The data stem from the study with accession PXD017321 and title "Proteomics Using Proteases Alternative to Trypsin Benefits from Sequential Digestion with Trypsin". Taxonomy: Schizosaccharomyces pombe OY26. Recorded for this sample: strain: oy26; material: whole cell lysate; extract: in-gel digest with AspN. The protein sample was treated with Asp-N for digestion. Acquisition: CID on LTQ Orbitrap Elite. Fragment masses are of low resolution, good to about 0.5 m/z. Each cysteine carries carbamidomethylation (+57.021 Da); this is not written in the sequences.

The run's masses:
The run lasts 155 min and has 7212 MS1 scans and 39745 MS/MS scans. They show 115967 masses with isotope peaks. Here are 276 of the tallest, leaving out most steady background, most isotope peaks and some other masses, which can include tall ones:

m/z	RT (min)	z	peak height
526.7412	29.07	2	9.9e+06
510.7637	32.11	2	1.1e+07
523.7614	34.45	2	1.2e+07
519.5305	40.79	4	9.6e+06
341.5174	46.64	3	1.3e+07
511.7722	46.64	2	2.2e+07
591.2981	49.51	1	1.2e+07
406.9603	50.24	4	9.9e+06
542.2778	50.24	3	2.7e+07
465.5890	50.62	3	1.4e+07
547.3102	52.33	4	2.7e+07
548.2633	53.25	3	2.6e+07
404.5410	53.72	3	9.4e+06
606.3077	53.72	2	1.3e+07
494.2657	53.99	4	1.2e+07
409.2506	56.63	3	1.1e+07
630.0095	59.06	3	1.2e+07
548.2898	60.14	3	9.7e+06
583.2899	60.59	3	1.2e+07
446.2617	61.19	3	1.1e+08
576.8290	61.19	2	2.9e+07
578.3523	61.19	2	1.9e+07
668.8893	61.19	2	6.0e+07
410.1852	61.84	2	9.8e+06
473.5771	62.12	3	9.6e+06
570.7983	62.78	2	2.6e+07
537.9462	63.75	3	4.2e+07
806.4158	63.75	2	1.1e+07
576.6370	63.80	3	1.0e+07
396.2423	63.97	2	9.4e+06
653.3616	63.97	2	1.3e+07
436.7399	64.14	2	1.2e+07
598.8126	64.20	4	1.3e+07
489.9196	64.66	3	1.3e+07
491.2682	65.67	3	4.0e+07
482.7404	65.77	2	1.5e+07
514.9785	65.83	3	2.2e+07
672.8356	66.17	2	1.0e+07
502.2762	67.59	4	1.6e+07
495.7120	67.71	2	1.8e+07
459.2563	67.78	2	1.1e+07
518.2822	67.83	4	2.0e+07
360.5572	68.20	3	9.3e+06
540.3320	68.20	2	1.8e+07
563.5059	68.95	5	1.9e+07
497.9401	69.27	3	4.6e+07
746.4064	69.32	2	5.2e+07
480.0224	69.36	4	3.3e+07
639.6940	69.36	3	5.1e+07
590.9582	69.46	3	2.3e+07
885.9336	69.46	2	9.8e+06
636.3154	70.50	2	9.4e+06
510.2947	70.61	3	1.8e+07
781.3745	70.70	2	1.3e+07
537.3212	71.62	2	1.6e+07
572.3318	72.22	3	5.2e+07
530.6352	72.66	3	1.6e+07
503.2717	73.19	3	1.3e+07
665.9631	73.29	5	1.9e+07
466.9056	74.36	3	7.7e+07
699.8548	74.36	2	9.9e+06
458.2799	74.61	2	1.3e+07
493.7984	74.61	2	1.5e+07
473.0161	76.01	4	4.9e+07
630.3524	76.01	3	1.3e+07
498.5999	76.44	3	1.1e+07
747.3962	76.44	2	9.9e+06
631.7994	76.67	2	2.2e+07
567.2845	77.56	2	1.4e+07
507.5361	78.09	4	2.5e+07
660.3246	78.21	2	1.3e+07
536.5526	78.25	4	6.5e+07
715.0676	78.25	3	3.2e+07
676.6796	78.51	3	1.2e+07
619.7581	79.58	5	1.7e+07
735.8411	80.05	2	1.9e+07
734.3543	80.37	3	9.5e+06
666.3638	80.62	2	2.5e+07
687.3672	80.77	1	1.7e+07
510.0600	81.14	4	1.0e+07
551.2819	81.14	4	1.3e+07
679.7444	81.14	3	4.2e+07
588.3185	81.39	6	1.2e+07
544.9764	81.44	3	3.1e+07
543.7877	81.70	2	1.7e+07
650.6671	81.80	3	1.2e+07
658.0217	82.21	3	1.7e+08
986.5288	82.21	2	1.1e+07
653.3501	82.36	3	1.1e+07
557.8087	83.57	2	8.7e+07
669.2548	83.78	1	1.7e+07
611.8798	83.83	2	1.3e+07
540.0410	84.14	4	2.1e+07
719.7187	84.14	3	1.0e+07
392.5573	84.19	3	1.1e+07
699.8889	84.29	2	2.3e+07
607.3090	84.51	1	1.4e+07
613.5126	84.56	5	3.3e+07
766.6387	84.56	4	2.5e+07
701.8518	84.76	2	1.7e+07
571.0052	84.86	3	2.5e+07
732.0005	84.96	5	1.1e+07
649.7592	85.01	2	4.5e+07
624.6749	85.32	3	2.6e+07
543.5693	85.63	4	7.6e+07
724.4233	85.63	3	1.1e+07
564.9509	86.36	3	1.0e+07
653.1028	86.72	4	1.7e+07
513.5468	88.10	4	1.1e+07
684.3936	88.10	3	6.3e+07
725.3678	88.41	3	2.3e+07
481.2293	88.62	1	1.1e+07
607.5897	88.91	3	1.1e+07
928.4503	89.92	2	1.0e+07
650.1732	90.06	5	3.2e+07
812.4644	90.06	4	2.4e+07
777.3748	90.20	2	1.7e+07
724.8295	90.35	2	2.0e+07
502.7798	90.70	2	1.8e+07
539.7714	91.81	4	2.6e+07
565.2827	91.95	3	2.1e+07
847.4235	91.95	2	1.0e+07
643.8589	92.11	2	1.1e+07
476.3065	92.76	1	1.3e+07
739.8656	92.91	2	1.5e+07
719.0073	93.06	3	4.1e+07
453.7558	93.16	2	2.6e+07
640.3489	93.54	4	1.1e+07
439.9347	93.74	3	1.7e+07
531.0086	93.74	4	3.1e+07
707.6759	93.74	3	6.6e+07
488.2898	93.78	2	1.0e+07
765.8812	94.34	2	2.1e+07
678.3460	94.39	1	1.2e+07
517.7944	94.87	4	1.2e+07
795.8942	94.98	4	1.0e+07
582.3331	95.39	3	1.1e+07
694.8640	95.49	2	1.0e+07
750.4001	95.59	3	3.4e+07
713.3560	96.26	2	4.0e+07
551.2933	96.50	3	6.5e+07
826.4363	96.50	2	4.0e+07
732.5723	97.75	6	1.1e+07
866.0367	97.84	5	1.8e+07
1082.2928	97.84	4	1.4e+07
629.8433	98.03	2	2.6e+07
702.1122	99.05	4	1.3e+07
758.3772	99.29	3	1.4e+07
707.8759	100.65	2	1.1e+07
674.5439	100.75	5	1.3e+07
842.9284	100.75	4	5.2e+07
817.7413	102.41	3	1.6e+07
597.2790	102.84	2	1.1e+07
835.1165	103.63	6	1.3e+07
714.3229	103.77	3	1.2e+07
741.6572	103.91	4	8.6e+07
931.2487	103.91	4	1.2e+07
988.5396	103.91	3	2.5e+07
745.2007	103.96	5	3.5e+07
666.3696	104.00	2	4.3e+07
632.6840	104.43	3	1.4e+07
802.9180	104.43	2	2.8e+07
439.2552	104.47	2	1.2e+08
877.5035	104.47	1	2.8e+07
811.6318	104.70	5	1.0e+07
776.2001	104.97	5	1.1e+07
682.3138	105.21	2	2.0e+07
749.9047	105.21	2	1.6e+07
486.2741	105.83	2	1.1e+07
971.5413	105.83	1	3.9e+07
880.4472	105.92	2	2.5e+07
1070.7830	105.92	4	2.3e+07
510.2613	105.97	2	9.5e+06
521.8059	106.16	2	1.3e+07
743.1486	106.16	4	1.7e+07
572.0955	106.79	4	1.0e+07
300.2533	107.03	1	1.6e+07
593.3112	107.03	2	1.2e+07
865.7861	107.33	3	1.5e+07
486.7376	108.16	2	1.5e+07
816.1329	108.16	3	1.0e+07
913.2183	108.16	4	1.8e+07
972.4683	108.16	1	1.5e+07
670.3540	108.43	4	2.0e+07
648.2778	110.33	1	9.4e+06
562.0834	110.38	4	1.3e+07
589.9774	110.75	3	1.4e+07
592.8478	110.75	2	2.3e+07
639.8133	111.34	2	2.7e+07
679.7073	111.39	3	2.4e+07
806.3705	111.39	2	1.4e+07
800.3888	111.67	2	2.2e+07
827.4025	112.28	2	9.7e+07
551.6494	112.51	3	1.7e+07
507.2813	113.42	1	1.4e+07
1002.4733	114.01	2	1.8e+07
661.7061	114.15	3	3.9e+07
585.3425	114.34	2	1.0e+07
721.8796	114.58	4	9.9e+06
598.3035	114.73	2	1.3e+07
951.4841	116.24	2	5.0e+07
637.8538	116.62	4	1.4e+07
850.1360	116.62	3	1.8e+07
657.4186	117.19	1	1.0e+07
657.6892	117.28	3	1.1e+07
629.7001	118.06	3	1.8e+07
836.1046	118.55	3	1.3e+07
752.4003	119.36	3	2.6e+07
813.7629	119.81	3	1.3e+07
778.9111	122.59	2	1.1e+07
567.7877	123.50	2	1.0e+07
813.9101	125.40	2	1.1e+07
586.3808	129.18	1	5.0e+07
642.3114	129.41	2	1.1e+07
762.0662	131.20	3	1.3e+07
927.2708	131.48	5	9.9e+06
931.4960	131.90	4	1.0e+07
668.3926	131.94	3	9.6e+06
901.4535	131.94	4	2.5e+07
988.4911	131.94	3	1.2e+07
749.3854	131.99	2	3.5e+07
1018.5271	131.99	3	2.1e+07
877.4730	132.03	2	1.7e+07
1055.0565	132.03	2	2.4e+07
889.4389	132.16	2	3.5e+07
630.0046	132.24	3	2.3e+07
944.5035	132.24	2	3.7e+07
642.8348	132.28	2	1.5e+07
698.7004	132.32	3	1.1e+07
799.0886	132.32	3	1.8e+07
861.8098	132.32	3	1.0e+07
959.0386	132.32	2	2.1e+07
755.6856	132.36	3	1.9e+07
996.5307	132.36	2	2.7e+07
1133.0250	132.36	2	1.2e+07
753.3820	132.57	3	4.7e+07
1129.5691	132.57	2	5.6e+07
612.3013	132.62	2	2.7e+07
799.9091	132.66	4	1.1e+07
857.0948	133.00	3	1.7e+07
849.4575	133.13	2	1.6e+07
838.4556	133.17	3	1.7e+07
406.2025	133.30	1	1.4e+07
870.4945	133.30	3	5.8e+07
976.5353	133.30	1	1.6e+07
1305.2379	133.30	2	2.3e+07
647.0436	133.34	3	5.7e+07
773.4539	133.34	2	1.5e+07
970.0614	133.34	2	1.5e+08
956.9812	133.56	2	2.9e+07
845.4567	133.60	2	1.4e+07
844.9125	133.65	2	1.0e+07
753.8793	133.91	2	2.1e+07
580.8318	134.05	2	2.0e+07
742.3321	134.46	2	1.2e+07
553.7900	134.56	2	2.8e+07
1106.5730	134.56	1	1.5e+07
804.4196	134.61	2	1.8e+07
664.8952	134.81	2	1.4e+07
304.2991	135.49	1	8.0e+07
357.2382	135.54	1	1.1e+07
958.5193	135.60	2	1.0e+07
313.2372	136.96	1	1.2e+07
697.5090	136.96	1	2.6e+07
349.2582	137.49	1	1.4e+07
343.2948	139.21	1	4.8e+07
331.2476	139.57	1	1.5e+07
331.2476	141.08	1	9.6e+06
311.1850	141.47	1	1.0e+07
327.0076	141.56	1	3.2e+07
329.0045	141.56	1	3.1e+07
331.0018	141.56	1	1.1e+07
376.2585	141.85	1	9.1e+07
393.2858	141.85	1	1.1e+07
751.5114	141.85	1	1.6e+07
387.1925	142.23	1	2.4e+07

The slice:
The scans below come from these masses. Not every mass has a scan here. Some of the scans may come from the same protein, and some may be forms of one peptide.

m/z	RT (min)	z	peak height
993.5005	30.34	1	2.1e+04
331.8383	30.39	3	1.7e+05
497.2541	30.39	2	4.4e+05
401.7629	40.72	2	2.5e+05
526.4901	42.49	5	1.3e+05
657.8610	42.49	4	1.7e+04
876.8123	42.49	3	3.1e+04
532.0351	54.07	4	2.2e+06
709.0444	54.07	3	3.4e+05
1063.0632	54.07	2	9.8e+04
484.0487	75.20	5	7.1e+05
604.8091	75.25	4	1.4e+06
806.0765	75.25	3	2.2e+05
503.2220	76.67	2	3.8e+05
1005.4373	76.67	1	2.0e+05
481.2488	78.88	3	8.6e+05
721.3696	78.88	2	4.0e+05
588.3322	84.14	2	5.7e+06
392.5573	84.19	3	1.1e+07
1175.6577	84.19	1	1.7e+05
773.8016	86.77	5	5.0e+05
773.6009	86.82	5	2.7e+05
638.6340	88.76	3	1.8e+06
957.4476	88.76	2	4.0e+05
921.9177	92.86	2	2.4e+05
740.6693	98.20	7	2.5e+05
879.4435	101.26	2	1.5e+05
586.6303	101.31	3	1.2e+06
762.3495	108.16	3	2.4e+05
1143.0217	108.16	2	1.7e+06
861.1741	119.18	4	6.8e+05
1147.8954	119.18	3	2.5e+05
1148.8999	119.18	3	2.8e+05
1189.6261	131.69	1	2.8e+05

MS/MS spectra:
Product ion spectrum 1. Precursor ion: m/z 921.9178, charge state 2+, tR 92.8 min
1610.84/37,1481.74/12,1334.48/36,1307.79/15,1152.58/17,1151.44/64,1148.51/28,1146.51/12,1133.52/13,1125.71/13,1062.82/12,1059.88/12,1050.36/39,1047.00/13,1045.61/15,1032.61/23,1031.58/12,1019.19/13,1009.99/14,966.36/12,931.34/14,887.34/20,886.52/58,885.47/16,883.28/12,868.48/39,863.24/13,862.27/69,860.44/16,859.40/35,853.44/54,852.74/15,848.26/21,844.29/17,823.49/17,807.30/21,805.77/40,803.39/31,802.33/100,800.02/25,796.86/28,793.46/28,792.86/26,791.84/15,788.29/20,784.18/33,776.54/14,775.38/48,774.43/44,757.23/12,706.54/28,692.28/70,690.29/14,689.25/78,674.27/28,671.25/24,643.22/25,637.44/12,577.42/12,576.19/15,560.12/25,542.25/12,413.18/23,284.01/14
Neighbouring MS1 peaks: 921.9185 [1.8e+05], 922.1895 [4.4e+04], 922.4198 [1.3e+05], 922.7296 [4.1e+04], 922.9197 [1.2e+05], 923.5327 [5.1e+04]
Peak annotations:
y9: 1050.36
y10: 1151.44
y12: 1307.79
b6: 692.28
b7: 793.46
b10: 1148.51
b12: 1334.48
b13: 1481.74
b14: 1610.84
b14^2: 805.77
b15^2: 862.27
y10-18: 1133.52
b5-17: 576.19
b6-18: 674.27
b7-18: 775.38
b7-18 isotope: 776.54
y10 isotope: 1152.58
Match: DKYEGVTEPEGEFELT
Estimated confidence: firm, 98%
Runners-up: none in contention
Source protein: Large ribosomal subunit protein uL18A (rpl501, P52822) (or a close relative)

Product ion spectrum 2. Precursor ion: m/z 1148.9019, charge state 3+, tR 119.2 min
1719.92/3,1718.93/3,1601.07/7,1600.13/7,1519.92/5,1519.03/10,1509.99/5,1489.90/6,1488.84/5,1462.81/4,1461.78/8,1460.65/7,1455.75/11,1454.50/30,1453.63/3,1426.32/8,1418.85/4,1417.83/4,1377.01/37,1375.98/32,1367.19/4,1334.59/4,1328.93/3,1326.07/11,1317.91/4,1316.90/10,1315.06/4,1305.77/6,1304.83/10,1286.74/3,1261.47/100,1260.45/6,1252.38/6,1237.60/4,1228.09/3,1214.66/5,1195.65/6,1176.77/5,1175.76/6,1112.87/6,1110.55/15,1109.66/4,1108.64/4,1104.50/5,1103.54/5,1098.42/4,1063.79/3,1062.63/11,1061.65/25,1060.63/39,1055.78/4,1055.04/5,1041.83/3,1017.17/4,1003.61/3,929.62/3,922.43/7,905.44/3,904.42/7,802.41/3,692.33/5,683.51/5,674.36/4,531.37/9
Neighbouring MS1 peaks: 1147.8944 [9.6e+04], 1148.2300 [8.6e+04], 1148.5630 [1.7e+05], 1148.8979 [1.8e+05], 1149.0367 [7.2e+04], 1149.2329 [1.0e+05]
Peak annotations:
y8: 1003.61
y9: 1060.63
y10: 1175.76
y11: 1304.83
y12: 1417.83
y13: 1488.84
y15: 1718.93
y24^2: 1375.98
b6: 692.33
b8: 922.43
b12: 1334.59
y11-18: 1286.74
b6-18: 674.36
y19-18^2 or y19-17^2: 1110.55
y9 isotope: 1061.65
y10 isotope: 1176.77
y11 isotope: 1305.77
y12 isotope: 1418.85
y13 isotope: 1489.90
y15 isotope: 1719.92
Match: DKYEGVTEPEGEFELTEAIEDGPRPFKVFL at M+3
Estimated confidence: good, 90%
Runners-up: none in contention
Source protein: Large ribosomal subunit protein uL18A (rpl501, P52822) (or a close relative)

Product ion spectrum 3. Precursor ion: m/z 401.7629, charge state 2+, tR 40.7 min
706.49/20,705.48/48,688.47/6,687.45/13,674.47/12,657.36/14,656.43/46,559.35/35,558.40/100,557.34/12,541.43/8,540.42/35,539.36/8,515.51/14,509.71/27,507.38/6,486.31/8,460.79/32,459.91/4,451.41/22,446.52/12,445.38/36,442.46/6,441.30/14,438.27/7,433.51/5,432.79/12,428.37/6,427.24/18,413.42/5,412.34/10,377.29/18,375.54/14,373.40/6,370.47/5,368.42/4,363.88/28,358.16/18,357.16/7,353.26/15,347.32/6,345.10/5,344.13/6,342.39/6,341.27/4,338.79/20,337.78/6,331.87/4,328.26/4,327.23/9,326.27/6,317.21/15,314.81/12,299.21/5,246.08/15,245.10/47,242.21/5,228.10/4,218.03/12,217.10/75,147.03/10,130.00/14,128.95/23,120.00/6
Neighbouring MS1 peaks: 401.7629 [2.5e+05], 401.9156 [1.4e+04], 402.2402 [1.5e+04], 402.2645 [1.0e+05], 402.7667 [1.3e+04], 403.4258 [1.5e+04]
Peak annotations:
y1: 147.03
y3: 317.21
y4: 445.38
y5: 558.40
y6: 705.48
y6^2: 353.26
b2: 245.10
b3: 358.16
b4: 486.31
b5: 557.34
b6: 656.43
y3-18: 299.21
b5-18: 539.36
a2: 217.10
imm(F): 120.00
y4 isotope: 446.52
y5 isotope: 559.35
b6 isotope: 657.36
y6 isotope: 706.49
Match: PFIKAVK
Estimated confidence: firm, 99%
Runners-up: none in contention
Source protein: Large ribosomal subunit protein uL18A (rpl501, P52822) (or a close relative)

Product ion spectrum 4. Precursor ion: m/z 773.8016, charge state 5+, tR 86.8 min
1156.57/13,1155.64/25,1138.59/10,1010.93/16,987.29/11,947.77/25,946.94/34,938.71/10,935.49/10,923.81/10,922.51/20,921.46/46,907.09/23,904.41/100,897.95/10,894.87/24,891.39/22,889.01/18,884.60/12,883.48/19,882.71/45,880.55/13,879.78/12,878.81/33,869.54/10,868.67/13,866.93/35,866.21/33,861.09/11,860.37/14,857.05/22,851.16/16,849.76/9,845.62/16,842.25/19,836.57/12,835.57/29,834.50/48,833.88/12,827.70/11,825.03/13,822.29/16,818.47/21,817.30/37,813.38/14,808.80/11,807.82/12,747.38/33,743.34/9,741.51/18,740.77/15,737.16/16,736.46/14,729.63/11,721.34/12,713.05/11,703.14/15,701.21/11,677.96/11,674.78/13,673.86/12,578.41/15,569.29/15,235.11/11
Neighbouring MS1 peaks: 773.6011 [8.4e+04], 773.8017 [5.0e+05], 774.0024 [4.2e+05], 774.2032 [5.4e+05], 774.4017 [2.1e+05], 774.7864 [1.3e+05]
Peak annotations:
y7: 834.50
y8: 921.46
y10: 1155.64
y10^2: 578.41
y19^2: 987.29
y20^3: 701.21
b17^2: 882.71
b18^2: 946.94
b26^3: 866.21
y10-17: 1138.59
b25^3 or b16^2: 817.30
b20^2 or b30^3: 1010.93
y7 isotope: 835.57
y8 isotope: 922.51
y10 isotope: 1156.57
Match: DVGLKRTSTGSRVFGAMKGASDGGLFIPHSPNRFPGF at M+1
Estimated confidence: good, 90%
Runners-up: none in contention
Source protein: Large ribosomal subunit protein uL18A (rpl501, P52822) (or a close relative)

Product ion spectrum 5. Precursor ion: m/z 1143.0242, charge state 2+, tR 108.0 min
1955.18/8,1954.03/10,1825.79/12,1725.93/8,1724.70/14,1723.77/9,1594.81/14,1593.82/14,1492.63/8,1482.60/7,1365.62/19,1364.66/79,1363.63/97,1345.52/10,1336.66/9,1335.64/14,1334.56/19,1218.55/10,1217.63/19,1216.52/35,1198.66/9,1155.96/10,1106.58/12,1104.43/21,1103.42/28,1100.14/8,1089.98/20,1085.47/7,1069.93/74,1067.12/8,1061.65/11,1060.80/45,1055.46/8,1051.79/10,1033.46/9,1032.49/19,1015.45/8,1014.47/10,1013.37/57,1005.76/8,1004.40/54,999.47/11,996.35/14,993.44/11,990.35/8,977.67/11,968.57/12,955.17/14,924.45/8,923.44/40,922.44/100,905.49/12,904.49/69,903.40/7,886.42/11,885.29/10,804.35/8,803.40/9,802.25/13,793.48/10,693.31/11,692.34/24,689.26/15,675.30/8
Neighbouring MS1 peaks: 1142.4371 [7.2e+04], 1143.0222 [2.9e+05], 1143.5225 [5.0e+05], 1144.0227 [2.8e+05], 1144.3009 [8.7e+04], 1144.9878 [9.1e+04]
Compared with scan 1, this peptide measures about 442.21 Da heavier. Shared peaks include that scan's b6, b7 and b12. Moved by the same mass: that scan's y9 to 1492.63 (y13 here), y10 to 1593.82 (y14 here).
Peak annotations:
y12: 1363.63
y13: 1492.63
y14: 1593.82
y19^2: 1085.47
b6: 692.34
b7: 793.48
b8: 922.44
b12: 1334.56
b15: 1723.77
b17^2: 977.67
b8-18: 904.49
b6-17 or y6: 675.30
b6 isotope: 693.31
b8 isotope: 923.44
b12 isotope: 1335.64
y12 isotope: 1364.66
y14 isotope: 1594.81
Match: DKYEGVTEPEGEFELTEAIE
Estimated confidence: firm, 99%
Runners-up: none in contention
Source protein: Large ribosomal subunit protein uL18A (rpl501, P52822) (or a close relative)

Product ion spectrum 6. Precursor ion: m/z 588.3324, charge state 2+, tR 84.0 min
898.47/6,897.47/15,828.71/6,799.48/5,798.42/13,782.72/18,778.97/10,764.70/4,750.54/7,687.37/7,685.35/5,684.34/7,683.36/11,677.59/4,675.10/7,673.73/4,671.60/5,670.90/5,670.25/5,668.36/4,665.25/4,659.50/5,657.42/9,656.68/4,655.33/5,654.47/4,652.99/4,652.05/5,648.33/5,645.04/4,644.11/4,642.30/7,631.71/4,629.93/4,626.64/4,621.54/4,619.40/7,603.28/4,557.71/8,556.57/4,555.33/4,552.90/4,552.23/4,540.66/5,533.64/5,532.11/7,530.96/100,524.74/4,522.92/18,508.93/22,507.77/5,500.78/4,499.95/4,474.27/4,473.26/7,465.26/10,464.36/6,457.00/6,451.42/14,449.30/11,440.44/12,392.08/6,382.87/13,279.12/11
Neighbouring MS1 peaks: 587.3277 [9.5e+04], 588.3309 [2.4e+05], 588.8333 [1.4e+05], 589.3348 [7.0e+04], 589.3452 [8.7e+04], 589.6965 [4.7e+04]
Peak annotations:
y2: 279.12
y9^2: 530.96
b6: 670.25
b7: 798.42
b8: 897.47
b8^2: 449.30
b9^2: 522.92
b7 isotope: 799.48
b8 isotope: 898.47
Match: DGPRPFKVFL
Estimated confidence: firm, 99%
Runners-up: none in contention
Source protein: Large ribosomal subunit protein uL18A (rpl501, P52822) (or a close relative)

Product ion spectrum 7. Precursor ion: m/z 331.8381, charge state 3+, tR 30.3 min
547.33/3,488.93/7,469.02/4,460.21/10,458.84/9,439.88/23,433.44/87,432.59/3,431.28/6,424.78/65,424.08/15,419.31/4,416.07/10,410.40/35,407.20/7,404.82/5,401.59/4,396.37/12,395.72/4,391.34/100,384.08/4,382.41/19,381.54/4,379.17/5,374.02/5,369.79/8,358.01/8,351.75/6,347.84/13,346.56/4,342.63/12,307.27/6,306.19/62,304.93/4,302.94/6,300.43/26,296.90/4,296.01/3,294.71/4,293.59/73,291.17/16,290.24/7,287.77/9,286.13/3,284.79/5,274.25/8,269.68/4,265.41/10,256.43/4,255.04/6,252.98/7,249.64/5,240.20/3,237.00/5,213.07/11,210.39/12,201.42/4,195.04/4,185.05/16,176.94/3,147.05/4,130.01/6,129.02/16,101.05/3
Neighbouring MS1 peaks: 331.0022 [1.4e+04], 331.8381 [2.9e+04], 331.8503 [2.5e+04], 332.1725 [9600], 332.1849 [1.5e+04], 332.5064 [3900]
Peak annotations:
y1: 147.05
y3: 291.17
y4: 419.31
y4^2: 210.39
y5: 547.33
y6^2: 347.84
y7^2: 391.34
y8^2: 439.88
y8^3: 293.59
b2: 213.07
b8^2: 424.08
y1-18: 129.02
y7-18^2: 382.41
a2: 185.05
Match: DPSFQKSGK
Estimated confidence: firm, 99%
Runners-up: none in contention
Source protein: Large ribosomal subunit protein uL18A (rpl501, P52822) (or a close relative)

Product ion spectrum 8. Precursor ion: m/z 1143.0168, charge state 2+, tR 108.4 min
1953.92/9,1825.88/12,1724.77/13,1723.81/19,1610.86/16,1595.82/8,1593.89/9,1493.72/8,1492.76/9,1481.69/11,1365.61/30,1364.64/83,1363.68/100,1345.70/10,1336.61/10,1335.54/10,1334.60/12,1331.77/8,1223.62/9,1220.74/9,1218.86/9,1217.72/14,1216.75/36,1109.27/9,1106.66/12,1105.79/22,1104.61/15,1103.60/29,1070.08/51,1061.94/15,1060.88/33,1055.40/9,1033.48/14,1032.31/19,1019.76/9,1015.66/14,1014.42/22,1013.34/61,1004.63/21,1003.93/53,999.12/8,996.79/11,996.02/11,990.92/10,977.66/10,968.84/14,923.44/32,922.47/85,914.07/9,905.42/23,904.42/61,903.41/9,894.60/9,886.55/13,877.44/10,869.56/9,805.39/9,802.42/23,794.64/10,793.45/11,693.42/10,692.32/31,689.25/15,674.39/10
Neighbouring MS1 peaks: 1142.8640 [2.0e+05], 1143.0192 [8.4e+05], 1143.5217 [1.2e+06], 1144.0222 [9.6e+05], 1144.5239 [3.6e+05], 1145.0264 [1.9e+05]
Same precursor as scan 5 and at about the same time. The peaks in common include scan 5's b7, b8, b12, b15, b17^2, y12, y13 and y14.
Peak annotations:
y12: 1363.68
y13: 1492.76
y14: 1593.89
b6: 692.32
b7: 793.45
b8: 922.47
b12: 1334.60
b13: 1481.69
b14: 1610.86
b15: 1723.81
b17: 1953.92
b17^2: 977.66
b18^2: 1013.34
y12-18: 1345.70
b6-18: 674.39
b8-18: 904.42
b6 isotope: 693.42
b8 isotope: 923.44
b12 isotope: 1335.54
y12 isotope: 1364.64
y13 isotope: 1493.72
b15 isotope: 1724.77
Match: DKYEGVTEPEGEFELTEAIE
Estimated confidence: firm, 99%
Runners-up: none in contention
Source protein: Large ribosomal subunit protein uL18A (rpl501, P52822) (or a close relative)

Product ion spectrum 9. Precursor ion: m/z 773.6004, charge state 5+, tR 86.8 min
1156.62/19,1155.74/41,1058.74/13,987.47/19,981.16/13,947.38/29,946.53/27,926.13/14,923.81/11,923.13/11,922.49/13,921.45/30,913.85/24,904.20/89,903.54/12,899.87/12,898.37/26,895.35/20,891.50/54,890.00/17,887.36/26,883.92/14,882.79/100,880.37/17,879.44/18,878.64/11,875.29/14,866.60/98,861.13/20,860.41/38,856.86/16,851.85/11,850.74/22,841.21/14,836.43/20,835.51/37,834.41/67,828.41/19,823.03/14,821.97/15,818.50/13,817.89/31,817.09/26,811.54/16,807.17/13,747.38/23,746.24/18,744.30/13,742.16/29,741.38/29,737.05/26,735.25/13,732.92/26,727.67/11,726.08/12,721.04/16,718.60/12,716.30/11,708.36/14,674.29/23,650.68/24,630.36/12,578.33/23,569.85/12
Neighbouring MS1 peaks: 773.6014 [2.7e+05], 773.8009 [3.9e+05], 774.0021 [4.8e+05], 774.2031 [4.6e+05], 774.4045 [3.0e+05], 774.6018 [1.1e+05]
Peak annotations:
y7: 834.41
y8: 921.45
y10: 1155.74
b17^2: 882.79
b18^2: 946.53
b27^3: 904.20
b16^2 or b25^3: 817.09
y7 isotope: 835.51
y8 isotope: 922.49
y10 isotope: 1156.62
Match: DVGLKRTSTGSRVFGAMKGASDGGLFIPHSPNRFPGF
Estimated confidence: good, 90%
Runners-up: none in contention
Source protein: Large ribosomal subunit protein uL18A (rpl501, P52822) (or a close relative)

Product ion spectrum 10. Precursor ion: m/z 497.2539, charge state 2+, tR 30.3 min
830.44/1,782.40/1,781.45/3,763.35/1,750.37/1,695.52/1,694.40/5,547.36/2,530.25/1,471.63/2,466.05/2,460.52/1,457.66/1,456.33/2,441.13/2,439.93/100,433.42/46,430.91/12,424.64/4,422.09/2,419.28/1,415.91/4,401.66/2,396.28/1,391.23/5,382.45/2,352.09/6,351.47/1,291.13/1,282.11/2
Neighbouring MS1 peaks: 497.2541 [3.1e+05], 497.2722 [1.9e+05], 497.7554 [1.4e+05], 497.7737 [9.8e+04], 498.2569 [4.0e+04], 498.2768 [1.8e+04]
The same neutral mass as scan 7, in a different charge state and at about the same time. Recurring here: that scan's y3, y7^2 and y8^2.
Peak annotations:
y3: 291.13
y6: 694.40
y7: 781.45
y7^2: 391.23
y8^2: 439.93
y8-18^2: 430.91
b3-18: 282.11
y6 isotope: 695.52
y7 isotope: 782.40
Match: DPSFQKSGK
Estimated confidence: firm, 99%
Runners-up: none in contention
Source protein: Large ribosomal subunit protein uL18A (rpl501, P52822) (or a close relative)

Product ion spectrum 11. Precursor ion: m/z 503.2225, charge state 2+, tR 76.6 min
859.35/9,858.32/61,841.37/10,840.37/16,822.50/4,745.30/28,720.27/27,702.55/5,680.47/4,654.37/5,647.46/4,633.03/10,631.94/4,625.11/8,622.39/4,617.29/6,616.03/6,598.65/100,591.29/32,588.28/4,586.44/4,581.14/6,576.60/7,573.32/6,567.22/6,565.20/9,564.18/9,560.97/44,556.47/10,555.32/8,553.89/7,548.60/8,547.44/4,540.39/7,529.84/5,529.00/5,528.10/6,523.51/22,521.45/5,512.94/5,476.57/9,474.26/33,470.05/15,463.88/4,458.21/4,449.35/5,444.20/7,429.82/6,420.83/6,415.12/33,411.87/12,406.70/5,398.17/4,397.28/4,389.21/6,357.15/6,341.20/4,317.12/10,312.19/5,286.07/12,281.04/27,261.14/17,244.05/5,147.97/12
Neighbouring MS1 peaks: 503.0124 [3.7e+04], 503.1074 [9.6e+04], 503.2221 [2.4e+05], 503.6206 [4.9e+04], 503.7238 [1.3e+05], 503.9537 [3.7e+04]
Peak annotations:
y1: 147.97
y2: 261.14
y3: 389.21
y5: 591.29
y6: 720.27
b3: 286.07
b4: 415.12
b6: 617.29
b7: 745.30
b8: 858.32
b8-18: 840.37
b8-18 isotope: 841.37
b8 isotope: 859.35
Match: DGIESDQLE
Estimated confidence: firm, 99%
Runners-up: none in contention
Source protein: Large ribosomal subunit protein uL18A (rpl501, P52822) (or a close relative)

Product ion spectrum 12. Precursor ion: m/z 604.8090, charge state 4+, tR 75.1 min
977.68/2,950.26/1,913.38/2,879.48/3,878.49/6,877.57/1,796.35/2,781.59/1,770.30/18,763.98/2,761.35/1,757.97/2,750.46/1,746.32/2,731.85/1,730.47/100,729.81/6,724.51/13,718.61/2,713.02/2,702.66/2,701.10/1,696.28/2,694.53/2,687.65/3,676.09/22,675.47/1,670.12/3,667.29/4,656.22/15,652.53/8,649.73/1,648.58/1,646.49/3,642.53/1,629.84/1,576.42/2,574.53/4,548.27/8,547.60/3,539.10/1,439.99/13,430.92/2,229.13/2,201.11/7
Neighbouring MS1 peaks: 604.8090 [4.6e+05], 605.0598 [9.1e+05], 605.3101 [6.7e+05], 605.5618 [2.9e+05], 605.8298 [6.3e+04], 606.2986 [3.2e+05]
Peak annotations:
y8: 878.49
y8^2: 439.99
y14^2: 796.35
y18^3: 676.09
y19^3: 730.47
b13^2: 770.30
a2: 201.11
y19-17^3 or y19-18^3: 724.51
Match: DIYAEAYAKIREDPSFQKSGK
Estimated confidence: firm, 99%
Runners-up: none in contention
Source protein: Large ribosomal subunit protein uL18A (rpl501, P52822) (or a close relative)

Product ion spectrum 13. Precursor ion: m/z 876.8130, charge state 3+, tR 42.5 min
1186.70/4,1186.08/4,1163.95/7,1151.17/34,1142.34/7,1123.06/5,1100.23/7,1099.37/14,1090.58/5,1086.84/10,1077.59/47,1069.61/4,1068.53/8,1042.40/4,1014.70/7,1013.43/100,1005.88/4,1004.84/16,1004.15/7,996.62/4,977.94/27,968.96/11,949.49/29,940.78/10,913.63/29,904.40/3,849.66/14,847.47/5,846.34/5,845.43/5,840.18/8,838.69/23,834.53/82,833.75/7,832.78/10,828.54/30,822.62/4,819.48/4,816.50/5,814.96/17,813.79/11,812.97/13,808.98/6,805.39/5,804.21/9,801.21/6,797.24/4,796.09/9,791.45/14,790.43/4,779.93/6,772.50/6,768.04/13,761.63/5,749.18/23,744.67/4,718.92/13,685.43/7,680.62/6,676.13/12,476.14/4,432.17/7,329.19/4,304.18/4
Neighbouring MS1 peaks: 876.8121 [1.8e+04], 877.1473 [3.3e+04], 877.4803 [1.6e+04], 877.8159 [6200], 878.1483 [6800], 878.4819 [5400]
Peak annotations:
y3: 432.17
y7: 846.34
y11^2: 680.62
y12^2: 749.18
y13^2: 812.97
y16^2: 977.94
y17^2: 1013.43
y18^2: 1077.59
y20^2: 1186.08
y20^3: 791.45
y21^3: 814.96
y22^3: 838.69
b4: 329.19
b5: 476.14
b20^2: 1099.37
b8 or y13-18^2: 804.21
Match: DAAAFKAESLKHTQRKLTAEERK
Estimated confidence: firm, 99%
Runners-up: none in contention
Source protein: Large ribosomal subunit protein uL18A (rpl501, P52822)

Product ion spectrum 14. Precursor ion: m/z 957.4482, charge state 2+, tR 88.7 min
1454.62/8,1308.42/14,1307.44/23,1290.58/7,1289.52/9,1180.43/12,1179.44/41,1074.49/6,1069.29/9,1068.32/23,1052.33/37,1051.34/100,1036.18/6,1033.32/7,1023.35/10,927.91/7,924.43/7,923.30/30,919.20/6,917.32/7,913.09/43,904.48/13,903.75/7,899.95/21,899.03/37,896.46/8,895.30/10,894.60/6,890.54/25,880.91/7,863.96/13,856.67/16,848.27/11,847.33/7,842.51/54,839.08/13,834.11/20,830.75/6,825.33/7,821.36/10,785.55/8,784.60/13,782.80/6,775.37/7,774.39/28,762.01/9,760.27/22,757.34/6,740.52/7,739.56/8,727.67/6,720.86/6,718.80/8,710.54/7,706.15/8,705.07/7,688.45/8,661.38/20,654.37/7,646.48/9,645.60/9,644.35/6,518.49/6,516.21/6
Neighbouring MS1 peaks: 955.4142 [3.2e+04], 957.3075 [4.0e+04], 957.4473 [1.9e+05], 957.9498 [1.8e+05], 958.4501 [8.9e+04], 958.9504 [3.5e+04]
Peak annotations:
y14^2: 842.51
b6: 760.27
b7: 923.30
b8: 1051.34
b9: 1179.44
b10: 1307.44
b11: 1454.62
b15^2: 913.09
b8-18: 1033.32
b10-18: 1289.52
a7: 895.30
a8: 1023.35
b7 isotope: 924.43
b8 isotope: 1052.33
b9 isotope: 1180.43
b10 isotope: 1308.42
Match: DDDEERYQKQFSGLIA
Estimated confidence: firm, 99%
Runners-up: none in contention
Source protein: Large ribosomal subunit protein uL18A (rpl501, P52822) (or a close relative)

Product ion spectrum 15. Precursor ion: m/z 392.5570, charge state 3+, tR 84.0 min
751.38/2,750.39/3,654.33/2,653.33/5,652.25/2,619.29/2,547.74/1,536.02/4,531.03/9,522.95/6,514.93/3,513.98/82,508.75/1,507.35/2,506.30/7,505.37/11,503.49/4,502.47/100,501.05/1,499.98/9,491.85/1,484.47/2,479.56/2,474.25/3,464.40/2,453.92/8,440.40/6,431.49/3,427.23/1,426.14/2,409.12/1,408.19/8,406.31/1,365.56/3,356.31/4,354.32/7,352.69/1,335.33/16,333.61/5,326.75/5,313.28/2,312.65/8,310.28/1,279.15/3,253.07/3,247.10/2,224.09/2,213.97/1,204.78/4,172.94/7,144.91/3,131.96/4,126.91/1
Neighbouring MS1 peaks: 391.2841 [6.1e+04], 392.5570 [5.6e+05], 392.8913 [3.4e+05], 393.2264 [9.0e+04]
Peak annotations:
y1: 131.96
y2: 279.15
y5: 653.33
y6: 750.39
y7^2: 453.92
y8^2: 502.47
y9^2: 531.03
b2: 172.94
b4-18: 408.19
b6-18: 652.25
b9-18^2: 513.98
a2: 144.91
y8^3 or b6^2: 335.33
b4-18 isotope: 409.12
y5 isotope: 654.33
Match: DGPRPFKVFL
Estimated confidence: firm, 99%
Runners-up: none in contention
Source protein: Large ribosomal subunit protein uL18A (rpl501, P52822) (or a close relative)

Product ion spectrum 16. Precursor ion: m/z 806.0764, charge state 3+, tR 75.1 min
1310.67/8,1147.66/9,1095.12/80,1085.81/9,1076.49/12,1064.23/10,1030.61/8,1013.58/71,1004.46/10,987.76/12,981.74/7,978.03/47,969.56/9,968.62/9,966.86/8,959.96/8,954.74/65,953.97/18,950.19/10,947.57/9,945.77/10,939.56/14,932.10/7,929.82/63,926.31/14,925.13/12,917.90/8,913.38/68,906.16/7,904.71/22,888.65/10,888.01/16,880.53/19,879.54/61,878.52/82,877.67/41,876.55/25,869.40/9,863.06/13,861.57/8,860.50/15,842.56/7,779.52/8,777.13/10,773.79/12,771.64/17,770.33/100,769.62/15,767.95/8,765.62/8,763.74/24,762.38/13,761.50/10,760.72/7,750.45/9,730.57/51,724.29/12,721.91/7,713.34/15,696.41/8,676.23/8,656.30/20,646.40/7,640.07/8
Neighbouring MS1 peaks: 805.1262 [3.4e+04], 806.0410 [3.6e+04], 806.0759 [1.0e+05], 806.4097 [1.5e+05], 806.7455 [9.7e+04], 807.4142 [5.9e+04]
Peak annotations:
y8: 878.52
y11^2: 640.07
y12^2: 696.41
y15^2: 877.67
y16^2: 913.38
y20^3: 767.95
b13^2: 770.33
y8-18: 860.50
y8-18 isotope: 861.57
Match: DIYAEAYAKIREDPSFQKSGK
Estimated confidence: good, 90%
Runners-up: none in contention
Source protein: Large ribosomal subunit protein uL18A (rpl501, P52822) (or a close relative)

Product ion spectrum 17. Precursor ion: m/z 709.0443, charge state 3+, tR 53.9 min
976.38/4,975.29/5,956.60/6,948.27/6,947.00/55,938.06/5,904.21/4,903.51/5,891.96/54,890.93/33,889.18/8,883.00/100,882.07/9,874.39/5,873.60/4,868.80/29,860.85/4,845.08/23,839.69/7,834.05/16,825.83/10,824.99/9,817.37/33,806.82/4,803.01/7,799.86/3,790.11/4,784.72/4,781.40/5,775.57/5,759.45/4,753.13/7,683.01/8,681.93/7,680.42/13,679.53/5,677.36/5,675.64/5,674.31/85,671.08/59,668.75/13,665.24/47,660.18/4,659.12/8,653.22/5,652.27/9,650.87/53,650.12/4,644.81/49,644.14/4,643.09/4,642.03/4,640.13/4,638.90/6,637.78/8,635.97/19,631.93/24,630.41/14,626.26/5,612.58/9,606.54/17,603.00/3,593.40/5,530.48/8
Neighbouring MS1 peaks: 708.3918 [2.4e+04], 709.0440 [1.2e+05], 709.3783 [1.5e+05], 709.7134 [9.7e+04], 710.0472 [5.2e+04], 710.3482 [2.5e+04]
Peak annotations:
b16^2: 817.37
b20^3: 674.31
Match: DVGLKRTSTGSRVFGAMKGAS
Estimated confidence: good, 90%
Runners-up: none in contention
Source protein: Large ribosomal subunit protein uL18A (rpl501, P52822) (or a close relative)

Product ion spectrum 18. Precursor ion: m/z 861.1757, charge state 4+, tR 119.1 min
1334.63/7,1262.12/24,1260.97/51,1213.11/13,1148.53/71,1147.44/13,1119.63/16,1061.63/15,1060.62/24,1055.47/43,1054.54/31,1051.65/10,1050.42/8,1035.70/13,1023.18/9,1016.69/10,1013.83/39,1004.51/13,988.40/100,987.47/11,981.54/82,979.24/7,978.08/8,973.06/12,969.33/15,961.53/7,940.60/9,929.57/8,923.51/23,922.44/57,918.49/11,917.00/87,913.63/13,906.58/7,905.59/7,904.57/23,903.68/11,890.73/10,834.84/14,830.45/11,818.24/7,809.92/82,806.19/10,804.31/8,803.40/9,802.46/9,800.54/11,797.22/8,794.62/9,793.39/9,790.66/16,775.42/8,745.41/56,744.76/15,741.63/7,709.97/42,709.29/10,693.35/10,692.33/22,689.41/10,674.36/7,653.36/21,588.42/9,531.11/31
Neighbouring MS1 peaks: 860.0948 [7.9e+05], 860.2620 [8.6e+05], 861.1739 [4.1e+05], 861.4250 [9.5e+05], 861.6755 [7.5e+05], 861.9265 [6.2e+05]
Compared with scan 5, this peptide measures about 1156.64 Da heavier. Recurring here: scan 5's b6, b7, b8 and b12.
Peak annotations:
y5: 653.36
y9: 1060.62
y9^2: 531.11
y10^2: 588.42
y13^2: 745.41
y14^2: 809.92
y16^2: 917.00
y18^2: 1054.54
y22^2: 1260.97
b6: 692.33
b7: 793.39
b8: 922.44
b10: 1148.53
b12: 1334.63
b28^3: 1055.47
b6-18: 674.36
b7-18: 775.42
b6 isotope: 693.35
b8 isotope: 923.51
y9 isotope: 1061.63
Match: DKYEGVTEPEGEFELTEAIEDGPRPFKVFL
Estimated confidence: firm, 99%
Runners-up: none in contention
Source protein: Large ribosomal subunit protein uL18A (rpl501, P52822) (or a close relative)

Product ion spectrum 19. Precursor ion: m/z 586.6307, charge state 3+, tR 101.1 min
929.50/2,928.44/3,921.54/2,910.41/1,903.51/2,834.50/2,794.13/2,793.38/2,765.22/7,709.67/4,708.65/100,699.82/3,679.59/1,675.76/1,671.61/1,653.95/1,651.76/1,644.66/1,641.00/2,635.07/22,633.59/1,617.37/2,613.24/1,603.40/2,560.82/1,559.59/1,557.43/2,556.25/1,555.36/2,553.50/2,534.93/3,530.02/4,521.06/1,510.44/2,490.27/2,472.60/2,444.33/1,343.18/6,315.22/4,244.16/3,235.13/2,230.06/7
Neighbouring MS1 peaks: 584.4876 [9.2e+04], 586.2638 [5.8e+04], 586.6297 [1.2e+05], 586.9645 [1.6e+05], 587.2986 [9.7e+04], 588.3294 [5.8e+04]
Peak annotations:
y8: 921.54
y11^2: 635.07
y12^2: 708.65
y13^2: 765.22
y14^2: 793.38
b3: 230.06
b4: 343.18
b5: 490.27
a4: 315.22
Match: DGGLFIPHSPNRFPGF
Estimated confidence: firm, 99%
Runners-up: none in contention
Source protein: Large ribosomal subunit protein uL18A (rpl501, P52822) (or a close relative)

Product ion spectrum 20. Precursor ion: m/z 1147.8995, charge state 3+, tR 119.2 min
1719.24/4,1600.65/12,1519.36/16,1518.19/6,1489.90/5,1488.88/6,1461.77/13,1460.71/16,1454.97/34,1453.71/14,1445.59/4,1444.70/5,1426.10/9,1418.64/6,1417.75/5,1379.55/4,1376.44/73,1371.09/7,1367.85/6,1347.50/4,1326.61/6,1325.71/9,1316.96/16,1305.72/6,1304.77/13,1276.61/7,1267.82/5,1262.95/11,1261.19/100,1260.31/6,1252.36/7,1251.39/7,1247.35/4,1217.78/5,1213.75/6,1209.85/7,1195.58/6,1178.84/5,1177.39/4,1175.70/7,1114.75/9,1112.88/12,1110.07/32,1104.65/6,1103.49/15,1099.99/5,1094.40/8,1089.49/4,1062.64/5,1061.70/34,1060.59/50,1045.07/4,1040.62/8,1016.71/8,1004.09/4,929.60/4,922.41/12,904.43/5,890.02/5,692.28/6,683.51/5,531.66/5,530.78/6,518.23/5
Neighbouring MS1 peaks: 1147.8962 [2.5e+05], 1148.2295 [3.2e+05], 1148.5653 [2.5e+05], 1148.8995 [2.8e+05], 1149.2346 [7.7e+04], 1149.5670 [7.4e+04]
The same neutral mass as scan 18, at another charge and at about the same time. Shared peaks include scan 18's b6, b8, y9 and y9^2.
Peak annotations:
y9: 1060.59
y9^2: 530.78
y10: 1175.70
y11: 1304.77
y12: 1417.75
y13: 1488.88
y27^2: 1518.19
b6: 692.28
b8: 922.41
b4-18: 518.23
y26^2 or a13: 1453.71
y9 isotope: 1061.70
y11 isotope: 1305.72
y12 isotope: 1418.64
y13 isotope: 1489.90
Match: DKYEGVTEPEGEFELTEAIEDGPRPFKVFL
Estimated confidence: good, 90%
Runners-up: none in contention
Source protein: Large ribosomal subunit protein uL18A (rpl501, P52822) (or a close relative)

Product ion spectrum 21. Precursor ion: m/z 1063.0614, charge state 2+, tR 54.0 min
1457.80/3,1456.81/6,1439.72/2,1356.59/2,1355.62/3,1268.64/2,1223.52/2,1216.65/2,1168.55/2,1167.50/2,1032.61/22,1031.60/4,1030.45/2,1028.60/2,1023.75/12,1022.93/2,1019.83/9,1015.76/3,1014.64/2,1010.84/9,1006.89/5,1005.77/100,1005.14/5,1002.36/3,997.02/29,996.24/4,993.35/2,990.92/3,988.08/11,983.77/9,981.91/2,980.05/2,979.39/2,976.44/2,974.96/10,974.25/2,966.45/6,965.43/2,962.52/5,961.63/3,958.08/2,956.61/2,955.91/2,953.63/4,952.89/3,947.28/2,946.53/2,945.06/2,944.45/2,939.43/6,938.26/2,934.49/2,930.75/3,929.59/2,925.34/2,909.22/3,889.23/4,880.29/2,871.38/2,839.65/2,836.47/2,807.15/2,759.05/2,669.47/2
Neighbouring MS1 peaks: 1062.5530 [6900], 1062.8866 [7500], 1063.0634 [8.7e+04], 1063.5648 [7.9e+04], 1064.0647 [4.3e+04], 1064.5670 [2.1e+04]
Peak annotations:
y10: 1023.75
y15: 1456.81
y20^2: 1005.77
b6: 669.47
b10: 1015.76
b20^2: 1010.84
y20-18^2: 997.02
b8-18: 839.65
a9: 930.75
y15 isotope: 1457.80
Match: DVGLKRTSTGSRVFGAMKGAS
Estimated confidence: firm, 99%
Runners-up: none in contention
Source protein: Large ribosomal subunit protein uL18A (rpl501, P52822) (or a close relative)

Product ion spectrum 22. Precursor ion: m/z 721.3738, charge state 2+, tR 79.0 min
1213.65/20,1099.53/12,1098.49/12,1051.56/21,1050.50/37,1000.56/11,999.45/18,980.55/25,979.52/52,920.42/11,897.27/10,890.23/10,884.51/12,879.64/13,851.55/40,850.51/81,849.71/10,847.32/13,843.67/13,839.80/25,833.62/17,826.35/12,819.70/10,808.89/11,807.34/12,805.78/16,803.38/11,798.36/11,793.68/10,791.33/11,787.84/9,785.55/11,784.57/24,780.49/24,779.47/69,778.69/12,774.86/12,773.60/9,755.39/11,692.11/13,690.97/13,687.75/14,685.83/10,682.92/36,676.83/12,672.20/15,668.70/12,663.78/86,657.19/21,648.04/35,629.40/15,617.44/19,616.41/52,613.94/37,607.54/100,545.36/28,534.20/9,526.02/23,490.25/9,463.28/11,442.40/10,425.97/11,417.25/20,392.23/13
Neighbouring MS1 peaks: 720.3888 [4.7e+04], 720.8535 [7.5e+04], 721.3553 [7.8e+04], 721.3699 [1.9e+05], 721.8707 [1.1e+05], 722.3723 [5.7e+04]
Peak annotations:
y3: 417.25
y4: 545.36
y5: 616.41
y6: 779.47
y7: 850.51
y7^2: 425.97
y8: 979.52
y8^2: 490.25
y9: 1050.50
y9^2: 526.02
y10: 1213.65
y10^2: 607.54
y11^2: 663.78
b3: 392.23
b4: 463.28
b7: 826.35
b11^2: 648.04
y5 isotope: 617.44
y6 isotope: 780.49
y7 isotope: 851.55
y8 isotope: 980.55
y9 isotope: 1051.56
Match: DIYAEAYAKIRE
Estimated confidence: good, 90%
Runners-up: none in contention
Source protein: Large ribosomal subunit protein uL18A (rpl501, P52822) (or a close relative)

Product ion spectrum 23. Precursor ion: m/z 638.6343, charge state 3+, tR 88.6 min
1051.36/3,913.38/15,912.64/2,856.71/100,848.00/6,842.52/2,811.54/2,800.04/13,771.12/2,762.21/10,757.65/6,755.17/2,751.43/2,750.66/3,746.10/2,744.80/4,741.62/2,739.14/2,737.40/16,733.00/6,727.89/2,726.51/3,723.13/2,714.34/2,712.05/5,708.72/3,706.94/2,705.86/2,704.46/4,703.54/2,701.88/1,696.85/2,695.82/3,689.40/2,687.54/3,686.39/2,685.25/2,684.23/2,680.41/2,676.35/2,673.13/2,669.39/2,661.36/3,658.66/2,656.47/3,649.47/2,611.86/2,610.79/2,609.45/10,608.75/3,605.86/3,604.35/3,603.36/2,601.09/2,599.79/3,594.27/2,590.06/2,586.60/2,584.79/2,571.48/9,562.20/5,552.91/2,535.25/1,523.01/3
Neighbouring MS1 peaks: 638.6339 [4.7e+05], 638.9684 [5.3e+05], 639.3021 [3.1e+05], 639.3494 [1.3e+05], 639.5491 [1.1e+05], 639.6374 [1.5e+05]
Peak annotations:
b8: 1051.36
b13^2: 800.04
b14^2: 856.71
b14^3: 571.48
b15^2: 913.38
b15^3: 609.45
b12-18^2: 762.21
Match: DDDEERYQKQFSGLIA
Estimated confidence: firm, 99%
Runners-up: none in contention
Source protein: Large ribosomal subunit protein uL18A (rpl501, P52822) (or a close relative)

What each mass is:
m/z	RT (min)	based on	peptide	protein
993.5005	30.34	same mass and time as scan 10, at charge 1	DPSFQKSGK	rpl501 (or a close relative)
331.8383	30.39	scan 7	DPSFQKSGK	rpl501 (or a close relative)
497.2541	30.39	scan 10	DPSFQKSGK	rpl501 (or a close relative)
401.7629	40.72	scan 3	PFIKAVK	rpl501 (or a close relative)
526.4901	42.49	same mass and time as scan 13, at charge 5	DAAAFKAESLKHTQRKLTAEERK	rpl501
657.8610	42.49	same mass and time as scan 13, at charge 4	DAAAFKAESLKHTQRKLTAEERK	rpl501
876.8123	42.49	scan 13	DAAAFKAESLKHTQRKLTAEERK	rpl501
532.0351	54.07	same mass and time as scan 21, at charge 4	DVGLKRTSTGSRVFGAMKGAS	rpl501 (or a close relative)
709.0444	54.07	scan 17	DVGLKRTSTGSRVFGAMKGAS	rpl501 (or a close relative)
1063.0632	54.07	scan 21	DVGLKRTSTGSRVFGAMKGAS	rpl501 (or a close relative)
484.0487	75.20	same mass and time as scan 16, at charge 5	DIYAEAYAKIREDPSFQKSGK	rpl501 (or a close relative)
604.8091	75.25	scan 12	DIYAEAYAKIREDPSFQKSGK	rpl501 (or a close relative)
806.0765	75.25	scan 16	DIYAEAYAKIREDPSFQKSGK	rpl501 (or a close relative)
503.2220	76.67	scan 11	DGIESDQLE	rpl501 (or a close relative)
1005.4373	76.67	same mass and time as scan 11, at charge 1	DGIESDQLE	rpl501 (or a close relative)
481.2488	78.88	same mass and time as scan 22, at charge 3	DIYAEAYAKIRE	rpl501 (or a close relative)
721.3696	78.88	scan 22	DIYAEAYAKIRE	rpl501 (or a close relative)
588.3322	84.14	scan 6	DGPRPFKVFL	rpl501 (or a close relative)
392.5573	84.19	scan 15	DGPRPFKVFL	rpl501 (or a close relative)
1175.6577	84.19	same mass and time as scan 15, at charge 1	DGPRPFKVFL	rpl501 (or a close relative)
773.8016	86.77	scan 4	DVGLKRTSTGSRVFGAMKGASDGGLFIPHSPNRFPGF at M+1	rpl501 (or a close relative)
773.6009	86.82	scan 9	DVGLKRTSTGSRVFGAMKGASDGGLFIPHSPNRFPGF	rpl501 (or a close relative)
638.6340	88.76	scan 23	DDDEERYQKQFSGLIA	rpl501 (or a close relative)
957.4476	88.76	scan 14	DDDEERYQKQFSGLIA	rpl501 (or a close relative)
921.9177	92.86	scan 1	DKYEGVTEPEGEFELT	rpl501 (or a close relative)
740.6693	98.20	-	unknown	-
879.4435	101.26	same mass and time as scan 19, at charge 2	DGGLFIPHSPNRFPGF	rpl501 (or a close relative)
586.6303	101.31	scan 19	DGGLFIPHSPNRFPGF	rpl501 (or a close relative)
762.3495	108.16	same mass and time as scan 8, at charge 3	DKYEGVTEPEGEFELTEAIE	rpl501 (or a close relative)
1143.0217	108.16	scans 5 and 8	DKYEGVTEPEGEFELTEAIE	rpl501 (or a close relative)
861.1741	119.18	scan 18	DKYEGVTEPEGEFELTEAIEDGPRPFKVFL	rpl501 (or a close relative)
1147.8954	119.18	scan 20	DKYEGVTEPEGEFELTEAIEDGPRPFKVFL	rpl501 (or a close relative)
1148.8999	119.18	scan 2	DKYEGVTEPEGEFELTEAIEDGPRPFKVFL at M+3	rpl501 (or a close relative)
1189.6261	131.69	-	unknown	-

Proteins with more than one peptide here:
- Scans 1, 2, 3, 4, 5, 6, 7, 8, 9, 10, 11, 12, 13, 14, 15, 16, 17, 18, 19, 20, 21, 22 and 23: 14 peptides of Large ribosomal subunit protein uL18A (rpl501, P52822). These scans cover residues 2-8, 117-183 and 213-281 of its 294 residues. 13 of the peptides could also come from a close relative.